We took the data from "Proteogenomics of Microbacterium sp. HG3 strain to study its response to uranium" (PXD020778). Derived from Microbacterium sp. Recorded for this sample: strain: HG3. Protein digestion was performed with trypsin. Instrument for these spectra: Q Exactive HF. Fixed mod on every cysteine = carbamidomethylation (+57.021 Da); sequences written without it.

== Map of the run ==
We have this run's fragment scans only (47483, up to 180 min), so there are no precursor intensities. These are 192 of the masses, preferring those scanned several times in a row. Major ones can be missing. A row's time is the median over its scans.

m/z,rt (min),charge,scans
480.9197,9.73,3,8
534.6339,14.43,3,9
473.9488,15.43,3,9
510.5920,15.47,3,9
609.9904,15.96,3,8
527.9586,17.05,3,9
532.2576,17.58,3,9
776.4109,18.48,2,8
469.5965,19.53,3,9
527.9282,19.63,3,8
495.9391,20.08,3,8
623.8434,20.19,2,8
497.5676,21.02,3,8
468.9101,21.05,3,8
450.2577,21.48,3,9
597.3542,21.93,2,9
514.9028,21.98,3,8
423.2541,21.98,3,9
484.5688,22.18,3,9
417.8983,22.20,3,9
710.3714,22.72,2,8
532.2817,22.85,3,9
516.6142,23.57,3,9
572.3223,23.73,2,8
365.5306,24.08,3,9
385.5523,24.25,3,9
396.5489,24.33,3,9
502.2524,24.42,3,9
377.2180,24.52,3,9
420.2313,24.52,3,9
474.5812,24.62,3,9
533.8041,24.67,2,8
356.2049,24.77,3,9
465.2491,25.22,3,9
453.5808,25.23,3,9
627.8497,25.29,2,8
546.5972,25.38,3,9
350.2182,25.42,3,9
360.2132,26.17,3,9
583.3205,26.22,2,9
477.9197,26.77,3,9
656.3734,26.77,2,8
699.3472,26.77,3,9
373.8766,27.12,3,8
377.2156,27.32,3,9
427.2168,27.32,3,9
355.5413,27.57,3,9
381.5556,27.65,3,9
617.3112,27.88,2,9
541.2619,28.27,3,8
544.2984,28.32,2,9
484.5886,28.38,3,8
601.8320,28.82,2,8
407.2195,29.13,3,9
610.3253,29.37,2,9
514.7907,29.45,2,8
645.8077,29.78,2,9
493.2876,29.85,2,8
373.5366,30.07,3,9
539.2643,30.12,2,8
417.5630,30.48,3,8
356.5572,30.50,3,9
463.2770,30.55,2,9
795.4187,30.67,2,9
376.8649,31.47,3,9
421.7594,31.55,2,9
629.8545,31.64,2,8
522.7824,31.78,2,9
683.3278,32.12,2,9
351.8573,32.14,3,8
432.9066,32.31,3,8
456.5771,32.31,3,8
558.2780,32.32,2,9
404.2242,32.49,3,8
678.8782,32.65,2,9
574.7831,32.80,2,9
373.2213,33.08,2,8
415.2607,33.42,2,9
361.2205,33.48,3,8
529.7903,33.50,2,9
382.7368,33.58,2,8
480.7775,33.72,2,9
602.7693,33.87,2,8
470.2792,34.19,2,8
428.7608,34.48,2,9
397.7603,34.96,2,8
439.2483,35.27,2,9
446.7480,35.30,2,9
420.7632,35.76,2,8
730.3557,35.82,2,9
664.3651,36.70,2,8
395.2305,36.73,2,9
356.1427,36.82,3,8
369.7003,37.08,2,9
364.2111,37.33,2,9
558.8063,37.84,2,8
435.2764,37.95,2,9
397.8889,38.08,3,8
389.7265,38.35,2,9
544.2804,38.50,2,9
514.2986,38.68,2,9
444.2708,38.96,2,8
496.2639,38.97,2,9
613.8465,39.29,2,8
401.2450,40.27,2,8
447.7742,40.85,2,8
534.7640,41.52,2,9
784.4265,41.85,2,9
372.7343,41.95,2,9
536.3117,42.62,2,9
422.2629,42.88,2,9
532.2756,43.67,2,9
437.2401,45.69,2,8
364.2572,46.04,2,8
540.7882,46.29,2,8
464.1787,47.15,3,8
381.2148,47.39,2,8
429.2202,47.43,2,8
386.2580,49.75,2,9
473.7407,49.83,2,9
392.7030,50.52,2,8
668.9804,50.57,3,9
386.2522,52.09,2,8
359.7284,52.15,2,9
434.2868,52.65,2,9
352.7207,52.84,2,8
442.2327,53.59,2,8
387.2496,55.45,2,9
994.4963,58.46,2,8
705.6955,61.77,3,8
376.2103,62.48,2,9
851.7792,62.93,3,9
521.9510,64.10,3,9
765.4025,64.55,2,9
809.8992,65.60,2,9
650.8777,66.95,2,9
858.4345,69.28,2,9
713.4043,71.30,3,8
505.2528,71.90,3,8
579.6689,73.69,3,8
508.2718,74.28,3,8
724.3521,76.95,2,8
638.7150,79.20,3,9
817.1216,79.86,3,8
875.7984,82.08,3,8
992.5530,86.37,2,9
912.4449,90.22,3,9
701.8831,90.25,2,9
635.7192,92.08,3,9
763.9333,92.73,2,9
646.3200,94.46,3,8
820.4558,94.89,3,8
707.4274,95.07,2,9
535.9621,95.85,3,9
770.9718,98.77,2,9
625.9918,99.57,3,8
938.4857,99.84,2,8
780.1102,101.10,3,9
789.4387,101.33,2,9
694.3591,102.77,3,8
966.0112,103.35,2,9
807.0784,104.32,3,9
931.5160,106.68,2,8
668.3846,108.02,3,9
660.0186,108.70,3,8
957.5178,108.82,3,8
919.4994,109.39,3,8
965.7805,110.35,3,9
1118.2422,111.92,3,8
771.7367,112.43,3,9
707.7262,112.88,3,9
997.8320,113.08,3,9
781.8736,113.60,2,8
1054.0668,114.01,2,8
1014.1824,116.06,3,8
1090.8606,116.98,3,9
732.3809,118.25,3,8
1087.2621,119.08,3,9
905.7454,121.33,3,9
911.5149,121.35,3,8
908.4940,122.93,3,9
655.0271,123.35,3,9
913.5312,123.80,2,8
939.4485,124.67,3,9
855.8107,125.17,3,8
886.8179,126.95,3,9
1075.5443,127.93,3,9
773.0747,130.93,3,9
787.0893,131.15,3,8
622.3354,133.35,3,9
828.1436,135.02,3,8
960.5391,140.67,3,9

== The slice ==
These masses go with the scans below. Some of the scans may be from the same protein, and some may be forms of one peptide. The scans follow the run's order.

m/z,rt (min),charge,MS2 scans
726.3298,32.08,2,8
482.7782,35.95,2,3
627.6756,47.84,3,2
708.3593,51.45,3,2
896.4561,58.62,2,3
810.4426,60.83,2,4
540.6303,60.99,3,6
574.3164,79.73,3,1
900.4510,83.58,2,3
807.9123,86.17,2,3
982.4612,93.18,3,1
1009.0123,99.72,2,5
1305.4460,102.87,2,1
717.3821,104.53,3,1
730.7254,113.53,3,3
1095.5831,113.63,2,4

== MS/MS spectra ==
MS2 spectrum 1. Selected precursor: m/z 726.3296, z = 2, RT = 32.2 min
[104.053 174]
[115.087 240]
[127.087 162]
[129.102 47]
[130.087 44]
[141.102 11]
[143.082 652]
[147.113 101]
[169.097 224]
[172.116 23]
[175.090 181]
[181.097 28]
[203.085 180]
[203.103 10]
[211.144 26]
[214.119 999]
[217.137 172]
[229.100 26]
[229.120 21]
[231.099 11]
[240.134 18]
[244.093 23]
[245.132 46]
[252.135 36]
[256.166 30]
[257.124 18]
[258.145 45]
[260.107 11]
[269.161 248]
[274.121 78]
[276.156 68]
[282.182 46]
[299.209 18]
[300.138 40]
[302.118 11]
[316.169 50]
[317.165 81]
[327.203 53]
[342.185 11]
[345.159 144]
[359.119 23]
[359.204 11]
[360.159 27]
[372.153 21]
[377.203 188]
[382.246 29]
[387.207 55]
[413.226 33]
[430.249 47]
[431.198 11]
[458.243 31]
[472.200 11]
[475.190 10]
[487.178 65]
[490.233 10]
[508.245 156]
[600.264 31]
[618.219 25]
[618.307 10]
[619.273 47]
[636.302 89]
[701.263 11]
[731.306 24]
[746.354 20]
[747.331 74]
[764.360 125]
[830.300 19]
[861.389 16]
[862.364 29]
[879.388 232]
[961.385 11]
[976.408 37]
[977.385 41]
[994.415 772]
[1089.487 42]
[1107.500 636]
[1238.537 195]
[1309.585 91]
Sequences that fit:
1. AAAMLDDQQMTEK	secure
Ions assigned: [(147.113, "y1"), (276.156, "y2"), (377.203, "y3"), (508.245, "y4"), (636.302, "y5"), (764.360, "y6"), (879.388, "y7"), (994.415, "y8"), (1107.500, "y9"), (1238.537, "y10"), (1309.585, "y11"), (143.082, "b2"), (214.119, "b3"), (345.159, "b4"), (458.243, "b5"), (129.102, "y1-H2O"), (130.087, "y1-NH3"), (258.145, "y2-H2O"), (490.233, "y4-H2O"), (619.273, "y5-NH3"), (746.354, "y6-H2O"), (747.331, "y6-NH3"), (862.364, "y7-NH3"), (976.408, "y8-H2O"), (977.385, "y8-NH3"), (1089.487, "y9-H2O"), (115.087, "a2"), (317.165, "a4"), (430.249, "a5"), (175.090, "internal AM-CO"), (203.085, "internal AM"), (203.103, "internal TE-CO"), (217.137, "internal ML-CO"), (229.120, "internal LD"), (231.099, "internal TE"), (244.093, "internal DQ"), (245.132, "internal ML"), (257.124, "internal QQ"), (260.107, "internal QM"), (274.121, "internal AAM"), (316.169, "internal AML"), (359.119, "internal DDQ"), (360.159, "internal MLD"), (372.153, "internal DQQ"), (387.207, "internal AAML"), (431.198, "internal AMLD"), (472.200, "internal LDDQ"), (487.178, "internal DDQQ"), (104.053, "imm. M")]

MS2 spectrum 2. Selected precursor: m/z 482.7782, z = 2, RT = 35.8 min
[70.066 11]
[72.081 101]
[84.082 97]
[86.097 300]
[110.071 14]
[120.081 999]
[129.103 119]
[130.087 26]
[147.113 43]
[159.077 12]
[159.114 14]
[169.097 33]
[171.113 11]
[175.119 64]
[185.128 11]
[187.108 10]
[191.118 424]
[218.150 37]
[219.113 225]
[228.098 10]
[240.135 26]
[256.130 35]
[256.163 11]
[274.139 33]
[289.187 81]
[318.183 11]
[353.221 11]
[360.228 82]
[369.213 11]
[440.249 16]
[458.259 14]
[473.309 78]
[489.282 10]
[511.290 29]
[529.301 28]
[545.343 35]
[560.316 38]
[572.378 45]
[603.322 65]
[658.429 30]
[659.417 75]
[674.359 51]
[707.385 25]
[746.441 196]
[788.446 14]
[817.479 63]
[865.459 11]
Sequences that fit:
1. FASSVLAAAK	secure
Ions assigned: [(147.113, "y1"), (218.150, "y2"), (289.187, "y3"), (360.228, "y4"), (473.309, "y5"), (572.378, "y6"), (746.441, "y8"), (817.479, "y9"), (219.113, "b2"), (129.103, "y1-H2O"), (130.087, "y1-NH3"), (191.118, "a2"), (159.077, "internal AS"), (159.114, "internal SV-CO"), (169.097, "internal SV-H2O"), (185.128, "internal LA"), (187.108, "internal SV"), (256.130, "internal SSV-H2O"), (274.139, "internal SSV"), (72.081, "imm. V"), (84.082, "imm. K-NH3"), (86.097, "imm. L/I"), (120.081, "imm. F")]

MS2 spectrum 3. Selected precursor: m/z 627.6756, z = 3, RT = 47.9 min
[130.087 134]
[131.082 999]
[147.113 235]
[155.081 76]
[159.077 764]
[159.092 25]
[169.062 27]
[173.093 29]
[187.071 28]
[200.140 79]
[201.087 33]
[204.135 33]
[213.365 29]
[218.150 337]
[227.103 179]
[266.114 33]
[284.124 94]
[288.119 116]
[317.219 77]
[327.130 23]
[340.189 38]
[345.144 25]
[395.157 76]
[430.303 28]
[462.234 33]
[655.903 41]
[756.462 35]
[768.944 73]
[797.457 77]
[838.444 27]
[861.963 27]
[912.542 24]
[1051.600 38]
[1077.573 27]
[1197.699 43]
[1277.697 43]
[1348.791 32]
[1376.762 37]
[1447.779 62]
Sequences that fit:
1. SAEGPELEGVRPAASLVAK	secure
Ions assigned: [(147.113, "y1"), (218.150, "y2"), (317.219, "y3"), (430.303, "y4"), (756.462, "y8"), (1197.699, "y12"), (655.903, "y13++"), (768.944, "y15++"), (797.457, "y16++"), (159.077, "b2"), (288.119, "b3"), (345.144, "b4"), (130.087, "y1-NH3"), (200.140, "y2-H2O"), (327.130, "b4-H2O"), (131.082, "a2"), (155.081, "internal GP"), (169.062, "internal EG-H2O"), (173.093, "internal AE-CO"), (187.071, "internal EG"), (201.087, "internal AE"), (227.103, "internal PE"), (266.114, "internal EGP-H2O"), (284.124, "internal EGP"), (340.189, "internal PEL")]

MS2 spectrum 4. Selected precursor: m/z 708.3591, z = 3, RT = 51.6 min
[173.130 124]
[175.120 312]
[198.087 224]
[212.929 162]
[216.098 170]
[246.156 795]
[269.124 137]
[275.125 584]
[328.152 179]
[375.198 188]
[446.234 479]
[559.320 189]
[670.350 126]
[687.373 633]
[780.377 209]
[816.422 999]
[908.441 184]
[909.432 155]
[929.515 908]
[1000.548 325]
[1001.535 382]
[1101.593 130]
Sequences that fit:
1. HHATYVAGANTALEQLAEAR	secure
Ions assigned: [(175.120, "y1"), (246.156, "y2"), (375.198, "y3"), (446.234, "y4"), (559.320, "y5"), (687.373, "y6"), (816.422, "y7"), (929.515, "y8"), (1000.548, "y9"), (1101.593, "y10"), (275.125, "b2"), (780.377, "b7"), (908.441, "b9"), (670.350, "y6-NH3"), (328.152, "b3-H2O"), (198.087, "internal NT-H2O"), (216.098, "internal NT")]

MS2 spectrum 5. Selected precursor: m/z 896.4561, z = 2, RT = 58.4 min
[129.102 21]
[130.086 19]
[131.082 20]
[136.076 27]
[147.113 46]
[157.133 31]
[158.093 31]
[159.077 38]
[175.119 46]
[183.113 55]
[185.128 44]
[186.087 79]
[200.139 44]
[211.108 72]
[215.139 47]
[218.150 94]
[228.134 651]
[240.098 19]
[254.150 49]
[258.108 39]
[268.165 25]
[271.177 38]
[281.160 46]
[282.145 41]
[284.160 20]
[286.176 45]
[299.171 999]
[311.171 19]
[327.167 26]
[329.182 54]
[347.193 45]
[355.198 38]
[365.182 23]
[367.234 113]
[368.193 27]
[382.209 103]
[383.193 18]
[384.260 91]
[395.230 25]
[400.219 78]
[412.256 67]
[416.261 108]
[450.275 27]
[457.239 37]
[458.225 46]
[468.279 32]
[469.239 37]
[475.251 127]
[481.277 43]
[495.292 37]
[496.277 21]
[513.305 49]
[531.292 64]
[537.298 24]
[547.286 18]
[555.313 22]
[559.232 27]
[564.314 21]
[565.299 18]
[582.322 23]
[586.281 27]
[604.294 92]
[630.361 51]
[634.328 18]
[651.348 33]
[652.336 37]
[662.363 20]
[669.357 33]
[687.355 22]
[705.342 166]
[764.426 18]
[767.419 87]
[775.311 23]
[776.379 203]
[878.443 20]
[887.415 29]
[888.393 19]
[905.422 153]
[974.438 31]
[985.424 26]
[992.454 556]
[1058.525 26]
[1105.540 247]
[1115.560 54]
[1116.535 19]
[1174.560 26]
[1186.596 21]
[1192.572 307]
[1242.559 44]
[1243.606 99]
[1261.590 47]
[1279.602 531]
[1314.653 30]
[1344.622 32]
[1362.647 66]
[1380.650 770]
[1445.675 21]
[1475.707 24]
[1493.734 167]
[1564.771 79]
Sequences that fit:
1. LNALTSSLSEATEQEAK	secure
Ions assigned: [(147.113, "y1"), (218.150, "y2"), (347.193, "y3"), (475.251, "y4"), (604.294, "y5"), (705.342, "y6"), (776.379, "y7"), (905.422, "y8"), (992.454, "y9"), (1105.540, "y10"), (1192.572, "y11"), (1279.602, "y12"), (1380.650, "y13"), (1493.734, "y14"), (1564.771, "y15"), (228.134, "b2"), (299.171, "b3"), (412.256, "b4"), (513.305, "b5"), (129.102, "y1-H2O"), (130.086, "y1-NH3"), (329.182, "y3-H2O"), (457.239, "y4-H2O"), (458.225, "y4-NH3"), (586.281, "y5-H2O"), (887.415, "y8-H2O"), (888.393, "y8-NH3"), (974.438, "y9-H2O"), (1174.560, "y11-H2O"), (1261.590, "y12-H2O"), (1362.647, "y13-H2O"), (211.108, "b2-NH3"), (281.160, "b3-H2O"), (282.145, "b3-NH3"), (395.230, "b4-NH3"), (495.292, "b5-H2O"), (496.277, "b5-NH3"), (582.322, "b6-H2O"), (669.357, "b7-H2O"), (200.139, "a2"), (271.177, "a3"), (384.260, "a4"), (157.133, "internal AL-CO"), (158.093, "internal NA-CO"), (185.128, "internal AL"), (186.087, "internal NA"), (215.139, "internal LT"), (240.098, "internal EQ-H2O"), (258.108, "internal EQ"), (268.165, "internal ALT-H2O"), (286.176, "internal ALT"), (400.219, "internal NALT")]
Probable second peptide in the scan: SAVGPIHFACSDMAGAGYQHVDGAIR/3 at m/z 896.41, with b2 159.077, y1 175.119, y4 416.261, y5 531.292, y6 630.361, b7 662.363, y7 767.419, y10 1115.560, y11 1186.596, b12 1242.559, y13 1314.653

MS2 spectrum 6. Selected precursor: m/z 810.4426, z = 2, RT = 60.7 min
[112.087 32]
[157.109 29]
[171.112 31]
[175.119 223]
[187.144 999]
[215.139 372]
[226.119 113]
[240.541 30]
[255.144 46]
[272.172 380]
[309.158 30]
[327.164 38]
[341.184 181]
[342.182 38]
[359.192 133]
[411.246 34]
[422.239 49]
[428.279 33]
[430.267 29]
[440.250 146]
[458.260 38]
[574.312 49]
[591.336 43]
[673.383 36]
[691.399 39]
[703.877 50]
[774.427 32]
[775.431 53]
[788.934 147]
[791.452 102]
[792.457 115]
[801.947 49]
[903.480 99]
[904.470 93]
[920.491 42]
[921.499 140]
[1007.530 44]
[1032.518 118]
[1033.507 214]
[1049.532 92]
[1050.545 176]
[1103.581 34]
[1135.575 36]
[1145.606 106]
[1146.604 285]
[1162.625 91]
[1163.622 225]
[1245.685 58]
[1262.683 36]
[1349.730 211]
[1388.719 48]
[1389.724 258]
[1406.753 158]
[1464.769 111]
Sequences that fit:
1. TIGSVLEETVYRPR	secure
Ions assigned: [(175.119, "y1"), (272.172, "y2"), (591.336, "y4"), (791.452, "y6"), (920.491, "y7"), (1049.532, "y8"), (1162.625, "y9"), (215.139, "b2"), (359.192, "b4"), (458.260, "b5"), (157.109, "y1-H2O"), (255.144, "y2-NH3"), (411.246, "y3-NH3"), (574.312, "y4-NH3"), (673.383, "y5-NH3"), (774.427, "y6-NH3"), (1032.518, "y8-NH3"), (1388.719, "y12-NH3"), (341.184, "b4-H2O"), (440.250, "b5-H2O"), (187.144, "a2"), (430.267, "a5"), (171.112, "internal IG"), (112.087, "imm. R-NH3")]

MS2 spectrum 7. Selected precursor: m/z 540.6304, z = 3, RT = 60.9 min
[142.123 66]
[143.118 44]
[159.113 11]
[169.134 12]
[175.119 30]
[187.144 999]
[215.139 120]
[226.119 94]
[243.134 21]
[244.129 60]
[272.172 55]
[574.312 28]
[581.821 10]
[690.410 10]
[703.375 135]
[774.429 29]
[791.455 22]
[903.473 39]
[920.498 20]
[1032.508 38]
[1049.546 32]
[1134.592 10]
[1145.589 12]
The same neutral mass as scan 6, in a different charge state and at about the same time. The peaks in common include scan 6's b2, y1, y2, y6, y7 and y8.
Sequences that fit:
1. TIGSVLEETVYRPR	secure
Ions assigned: [(175.119, "y1"), (272.172, "y2"), (690.410, "y5"), (791.455, "y6"), (920.498, "y7"), (1049.546, "y8"), (581.821, "y9++"), (703.375, "y12++"), (215.139, "b2"), (574.312, "y4-NH3"), (774.429, "y6-NH3"), (903.473, "y7-NH3"), (1032.508, "y8-NH3"), (1145.589, "y9-NH3"), (187.144, "a2"), (226.119, "internal GSV-H2O"), (243.134, "internal LE"), (244.129, "internal GSV")]

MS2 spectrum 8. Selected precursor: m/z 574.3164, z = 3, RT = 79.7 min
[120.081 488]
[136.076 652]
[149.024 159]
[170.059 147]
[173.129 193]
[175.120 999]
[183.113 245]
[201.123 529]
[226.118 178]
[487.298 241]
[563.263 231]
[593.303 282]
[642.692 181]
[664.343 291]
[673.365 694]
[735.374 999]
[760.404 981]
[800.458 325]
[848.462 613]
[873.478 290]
Sequences that fit:
1. HVQDIAALLSGEGAALR	secure
Ions assigned: [(175.120, "y1"), (487.298, "y5"), (673.365, "y7"), (760.404, "y8"), (873.478, "y9"), (593.303, "b5"), (664.343, "b6"), (735.374, "b7"), (848.462, "b8"), (173.129, "internal LS-CO"), (183.113, "internal LS-H2O"), (201.123, "internal LS")]

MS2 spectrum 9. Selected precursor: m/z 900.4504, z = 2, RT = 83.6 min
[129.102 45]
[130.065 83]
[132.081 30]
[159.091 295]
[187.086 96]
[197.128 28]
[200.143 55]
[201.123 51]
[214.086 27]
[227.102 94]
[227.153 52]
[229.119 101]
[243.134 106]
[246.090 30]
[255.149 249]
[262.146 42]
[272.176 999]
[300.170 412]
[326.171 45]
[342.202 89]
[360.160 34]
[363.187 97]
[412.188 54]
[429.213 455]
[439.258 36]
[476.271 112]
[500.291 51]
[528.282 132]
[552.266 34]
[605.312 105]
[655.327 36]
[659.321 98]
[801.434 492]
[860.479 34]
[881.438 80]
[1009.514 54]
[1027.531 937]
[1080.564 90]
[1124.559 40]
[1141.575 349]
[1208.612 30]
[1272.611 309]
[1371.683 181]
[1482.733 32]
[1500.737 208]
Sequences that fit:
1. WIEVMNPEPVELTDK	secure
Ions assigned: [(363.187, "y3"), (476.271, "y4"), (605.312, "y5"), (801.434, "y7"), (1027.531, "y9"), (1141.575, "y10"), (1272.611, "y11"), (1371.683, "y12"), (1500.737, "y13"), (300.170, "b2"), (429.213, "b3"), (528.282, "b4"), (659.321, "b5"), (129.102, "y1-H2O"), (1009.514, "y9-H2O"), (272.176, "a2"), (197.128, "internal PV"), (201.123, "internal EV-CO"), (227.102, "internal PE"), (229.119, "internal EV"), (243.134, "internal IE"), (246.090, "internal MN"), (326.171, "internal EPV"), (342.202, "internal IEV"), (360.160, "internal EVM"), (439.258, "internal PVEL"), (552.266, "internal PEPVE"), (655.327, "internal PVELTD"), (159.091, "imm. W")]

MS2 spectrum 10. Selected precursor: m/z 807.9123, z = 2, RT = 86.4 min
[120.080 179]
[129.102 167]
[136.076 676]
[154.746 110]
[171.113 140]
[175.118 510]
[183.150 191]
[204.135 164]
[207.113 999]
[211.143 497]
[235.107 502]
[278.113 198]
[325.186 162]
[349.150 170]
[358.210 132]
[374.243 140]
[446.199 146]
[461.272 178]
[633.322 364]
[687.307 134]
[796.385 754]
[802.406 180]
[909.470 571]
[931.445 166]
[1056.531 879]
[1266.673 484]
Sequences that fit:
1. AYNPLFIYGDSGLGK	secure
Ions assigned: [(204.135, "y2"), (374.243, "y4"), (461.272, "y5"), (633.322, "y7"), (796.385, "y8"), (909.470, "y9"), (1056.531, "y10"), (1266.673, "y12"), (235.107, "b2"), (349.150, "b3"), (446.199, "b4"), (129.102, "y1-H2O"), (802.406, "b7-NH3"), (207.113, "a2"), (171.113, "internal GL"), (183.150, "internal PL-CO"), (211.143, "internal PL"), (278.113, "internal YN"), (325.186, "internal NPL"), (358.210, "internal PLF"), (120.080, "imm. F"), (136.076, "imm. Y")]

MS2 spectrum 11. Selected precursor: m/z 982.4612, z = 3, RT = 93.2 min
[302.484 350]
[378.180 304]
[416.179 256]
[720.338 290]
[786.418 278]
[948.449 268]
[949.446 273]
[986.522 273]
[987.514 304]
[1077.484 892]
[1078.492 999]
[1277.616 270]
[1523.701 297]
Sequences that fit: none found

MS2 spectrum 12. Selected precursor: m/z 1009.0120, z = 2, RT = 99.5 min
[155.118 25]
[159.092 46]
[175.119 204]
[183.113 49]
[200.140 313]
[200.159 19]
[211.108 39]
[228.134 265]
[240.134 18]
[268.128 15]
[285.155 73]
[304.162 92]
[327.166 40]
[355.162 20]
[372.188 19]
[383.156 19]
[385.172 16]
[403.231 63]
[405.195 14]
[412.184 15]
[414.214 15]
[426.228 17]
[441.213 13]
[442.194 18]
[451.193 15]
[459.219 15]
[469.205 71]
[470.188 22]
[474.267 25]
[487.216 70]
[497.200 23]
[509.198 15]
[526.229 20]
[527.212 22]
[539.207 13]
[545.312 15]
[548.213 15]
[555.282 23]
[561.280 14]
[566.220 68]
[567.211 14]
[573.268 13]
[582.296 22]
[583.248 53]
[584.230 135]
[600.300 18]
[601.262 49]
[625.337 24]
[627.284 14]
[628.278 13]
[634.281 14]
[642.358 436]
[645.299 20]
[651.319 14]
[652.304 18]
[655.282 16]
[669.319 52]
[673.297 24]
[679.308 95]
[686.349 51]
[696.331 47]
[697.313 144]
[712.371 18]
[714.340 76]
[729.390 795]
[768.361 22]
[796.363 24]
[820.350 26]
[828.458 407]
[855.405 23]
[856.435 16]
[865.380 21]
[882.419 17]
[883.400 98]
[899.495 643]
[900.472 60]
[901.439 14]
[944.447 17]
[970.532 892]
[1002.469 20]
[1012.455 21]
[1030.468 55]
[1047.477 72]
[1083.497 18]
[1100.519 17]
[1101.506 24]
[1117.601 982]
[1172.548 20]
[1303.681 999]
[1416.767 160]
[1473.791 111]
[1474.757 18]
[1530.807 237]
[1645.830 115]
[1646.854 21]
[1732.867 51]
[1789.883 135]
Sequences that fit:
1. NLGSDGGLWFAAVSPAAVER	secure
Ions assigned: [(175.119, "y1"), (304.162, "y2"), (403.231, "y3"), (474.267, "y4"), (642.358, "y6"), (729.390, "y7"), (828.458, "y8"), (899.495, "y9"), (970.532, "y10"), (1117.601, "y11"), (1303.681, "y12"), (1416.767, "y13"), (1473.791, "y14"), (1530.807, "y15"), (1645.830, "y16"), (1732.867, "y17"), (1789.883, "y18"), (228.134, "b2"), (285.155, "b3"), (372.188, "b4"), (487.216, "b5"), (601.262, "b7"), (714.340, "b8"), (625.337, "y6-NH3"), (211.108, "b2-NH3"), (268.128, "b3-NH3"), (355.162, "b4-NH3"), (469.205, "b5-H2O"), (470.188, "b5-NH3"), (526.229, "b6-H2O"), (527.212, "b6-NH3"), (583.248, "b7-H2O"), (584.230, "b7-NH3"), (696.331, "b8-H2O"), (697.313, "b8-NH3"), (882.419, "b9-H2O"), (883.400, "b9-NH3"), (1030.468, "b10-NH3"), (1100.519, "b11-H2O"), (1101.506, "b11-NH3"), (1172.548, "b12-NH3"), (200.140, "a2"), (459.219, "a5"), (686.349, "a8"), (240.134, "internal PAA"), (327.166, "internal SPAA"), (405.195, "internal WFA"), (414.214, "internal GGLW"), (159.092, "imm. W")]

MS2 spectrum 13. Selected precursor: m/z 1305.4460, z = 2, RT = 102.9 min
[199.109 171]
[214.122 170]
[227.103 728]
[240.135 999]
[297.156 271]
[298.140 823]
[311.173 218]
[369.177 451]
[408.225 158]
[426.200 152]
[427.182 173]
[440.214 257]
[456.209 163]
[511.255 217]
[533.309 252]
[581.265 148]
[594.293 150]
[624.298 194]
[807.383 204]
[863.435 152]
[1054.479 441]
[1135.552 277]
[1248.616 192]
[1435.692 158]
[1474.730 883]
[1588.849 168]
Sequences that fit: not identified

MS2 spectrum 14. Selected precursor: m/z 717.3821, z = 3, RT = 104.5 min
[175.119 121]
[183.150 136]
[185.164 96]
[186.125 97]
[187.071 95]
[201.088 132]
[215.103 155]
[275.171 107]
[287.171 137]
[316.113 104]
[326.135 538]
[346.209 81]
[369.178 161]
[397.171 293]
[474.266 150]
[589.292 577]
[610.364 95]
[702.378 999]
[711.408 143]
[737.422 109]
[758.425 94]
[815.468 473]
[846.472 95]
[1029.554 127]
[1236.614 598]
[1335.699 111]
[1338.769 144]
Sequences that fit:
1. [Gln->pyro-Glu]-QVDAETGKPLVDVILDQAGAK	secure
Ions assigned: [(275.171, "y3"), (346.209, "y4"), (474.266, "y5"), (589.292, "y6"), (702.378, "y7"), (815.468, "y8"), (1029.554, "y10"), (1338.769, "y13"), (326.135, "b3"), (397.171, "b4"), (1236.614, "b12"), (1335.699, "b13"), (369.178, "a4"), (186.125, "internal GK"), (187.071, "internal DA"), (201.088, "internal AE"), (215.103, "internal VD"), (287.171, "internal TGK"), (316.113, "internal DAE")]

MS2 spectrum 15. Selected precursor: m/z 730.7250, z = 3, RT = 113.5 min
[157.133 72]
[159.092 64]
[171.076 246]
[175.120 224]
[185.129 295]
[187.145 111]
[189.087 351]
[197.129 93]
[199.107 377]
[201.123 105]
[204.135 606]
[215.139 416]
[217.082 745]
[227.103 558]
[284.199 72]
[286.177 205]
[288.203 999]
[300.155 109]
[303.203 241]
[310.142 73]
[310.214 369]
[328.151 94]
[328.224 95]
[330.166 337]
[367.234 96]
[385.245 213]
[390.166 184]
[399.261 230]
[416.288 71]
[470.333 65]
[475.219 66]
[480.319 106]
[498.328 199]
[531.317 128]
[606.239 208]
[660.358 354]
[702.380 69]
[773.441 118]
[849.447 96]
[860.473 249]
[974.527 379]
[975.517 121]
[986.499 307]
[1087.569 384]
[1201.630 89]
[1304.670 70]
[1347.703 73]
Sequences that fit:
1. LTLAVPEYSELNSIEDLVGK	secure
Ions assigned: [(204.135, "y2"), (303.203, "y3"), (416.288, "y4"), (531.317, "y5"), (660.358, "y6"), (773.441, "y7"), (860.473, "y8"), (215.139, "b2"), (328.224, "b3"), (399.261, "b4"), (498.328, "b5"), (974.527, "b9"), (286.177, "y3-NH3"), (197.129, "b2-H2O"), (310.214, "b3-H2O"), (480.319, "b5-H2O"), (187.145, "a2"), (470.333, "a5"), (284.199, "internal LAV"), (385.245, "internal TLAV"), (390.166, "internal PEY"), (606.239, "internal PEYSE")]
Probable second peptide in the scan: TDIADPTEFLTHFEGLDLR/3 at m/z 730.69, with y1 175.120, b2 217.082, y2 288.203, b3 330.166, y6 702.380, y7 849.447, y11 1347.703

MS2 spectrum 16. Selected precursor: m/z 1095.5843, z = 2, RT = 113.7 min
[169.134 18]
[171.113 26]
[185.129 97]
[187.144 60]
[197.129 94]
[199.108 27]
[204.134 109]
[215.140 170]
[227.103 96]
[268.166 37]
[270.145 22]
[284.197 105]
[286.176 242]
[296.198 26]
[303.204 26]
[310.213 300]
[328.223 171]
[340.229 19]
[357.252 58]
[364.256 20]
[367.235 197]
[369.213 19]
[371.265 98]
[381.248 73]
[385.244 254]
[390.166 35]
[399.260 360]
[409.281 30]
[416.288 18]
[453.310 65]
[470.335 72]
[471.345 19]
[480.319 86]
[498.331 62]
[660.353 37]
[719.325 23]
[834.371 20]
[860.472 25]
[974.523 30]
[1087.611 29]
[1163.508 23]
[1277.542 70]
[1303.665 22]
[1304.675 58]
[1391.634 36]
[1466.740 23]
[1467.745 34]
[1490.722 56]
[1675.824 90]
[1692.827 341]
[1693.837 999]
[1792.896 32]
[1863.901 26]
The same neutral mass as scan 15, at another charge and at about the same time. Shared peaks include that scan's b4, b5, b9, y2, y3, y4, y6 and y8.
Sequences that fit:
1. LTLAVPEYSELNSIEDLVGK	secure
Ions assigned: [(204.134, "y2"), (303.204, "y3"), (416.288, "y4"), (660.353, "y6"), (860.472, "y8"), (1087.611, "y10"), (1303.665, "y12"), (1466.740, "y13"), (1692.827, "y15"), (215.140, "b2"), (328.223, "b3"), (399.260, "b4"), (498.331, "b5"), (974.523, "b9"), (286.176, "y3-NH3"), (1675.824, "y15-NH3"), (197.129, "b2-H2O"), (310.213, "b3-H2O"), (381.248, "b4-H2O"), (480.319, "b5-H2O"), (187.144, "a2"), (371.265, "a4"), (470.335, "a5"), (171.113, "internal AV"), (185.129, "internal LA"), (199.108, "internal PE-CO"), (227.103, "internal PE"), (268.166, "internal AVP"), (284.197, "internal LAV"), (385.244, "internal TLAV"), (390.166, "internal PEY"), (719.325, "internal PEYSEL"), (1467.745, "y13 iso1")]

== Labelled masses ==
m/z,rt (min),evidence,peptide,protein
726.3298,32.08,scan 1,AAAMLDDQQMTEK,-
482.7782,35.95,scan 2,FASSVLAAAK,-
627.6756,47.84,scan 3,SAEGPELEGVRPAASLVAK,-
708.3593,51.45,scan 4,HHATYVAGANTALEQLAEAR,-
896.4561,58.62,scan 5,LNALTSSLSEATEQEAK,-
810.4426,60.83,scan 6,TIGSVLEETVYRPR,-
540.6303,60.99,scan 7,TIGSVLEETVYRPR,-
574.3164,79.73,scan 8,HVQDIAALLSGEGAALR,-
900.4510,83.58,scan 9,WIEVMNPEPVELTDK,-
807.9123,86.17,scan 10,AYNPLFIYGDSGLGK,dnaA
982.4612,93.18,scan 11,unknown,-
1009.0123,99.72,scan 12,NLGSDGGLWFAAVSPAAVER,-
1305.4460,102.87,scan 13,unknown,-
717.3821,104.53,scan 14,[Gln->pyro-Glu]-QVDAETGKPLVDVILDQAGAK,-
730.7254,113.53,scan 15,LTLAVPEYSELNSIEDLVGK,-
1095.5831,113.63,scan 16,LTLAVPEYSELNSIEDLVGK,-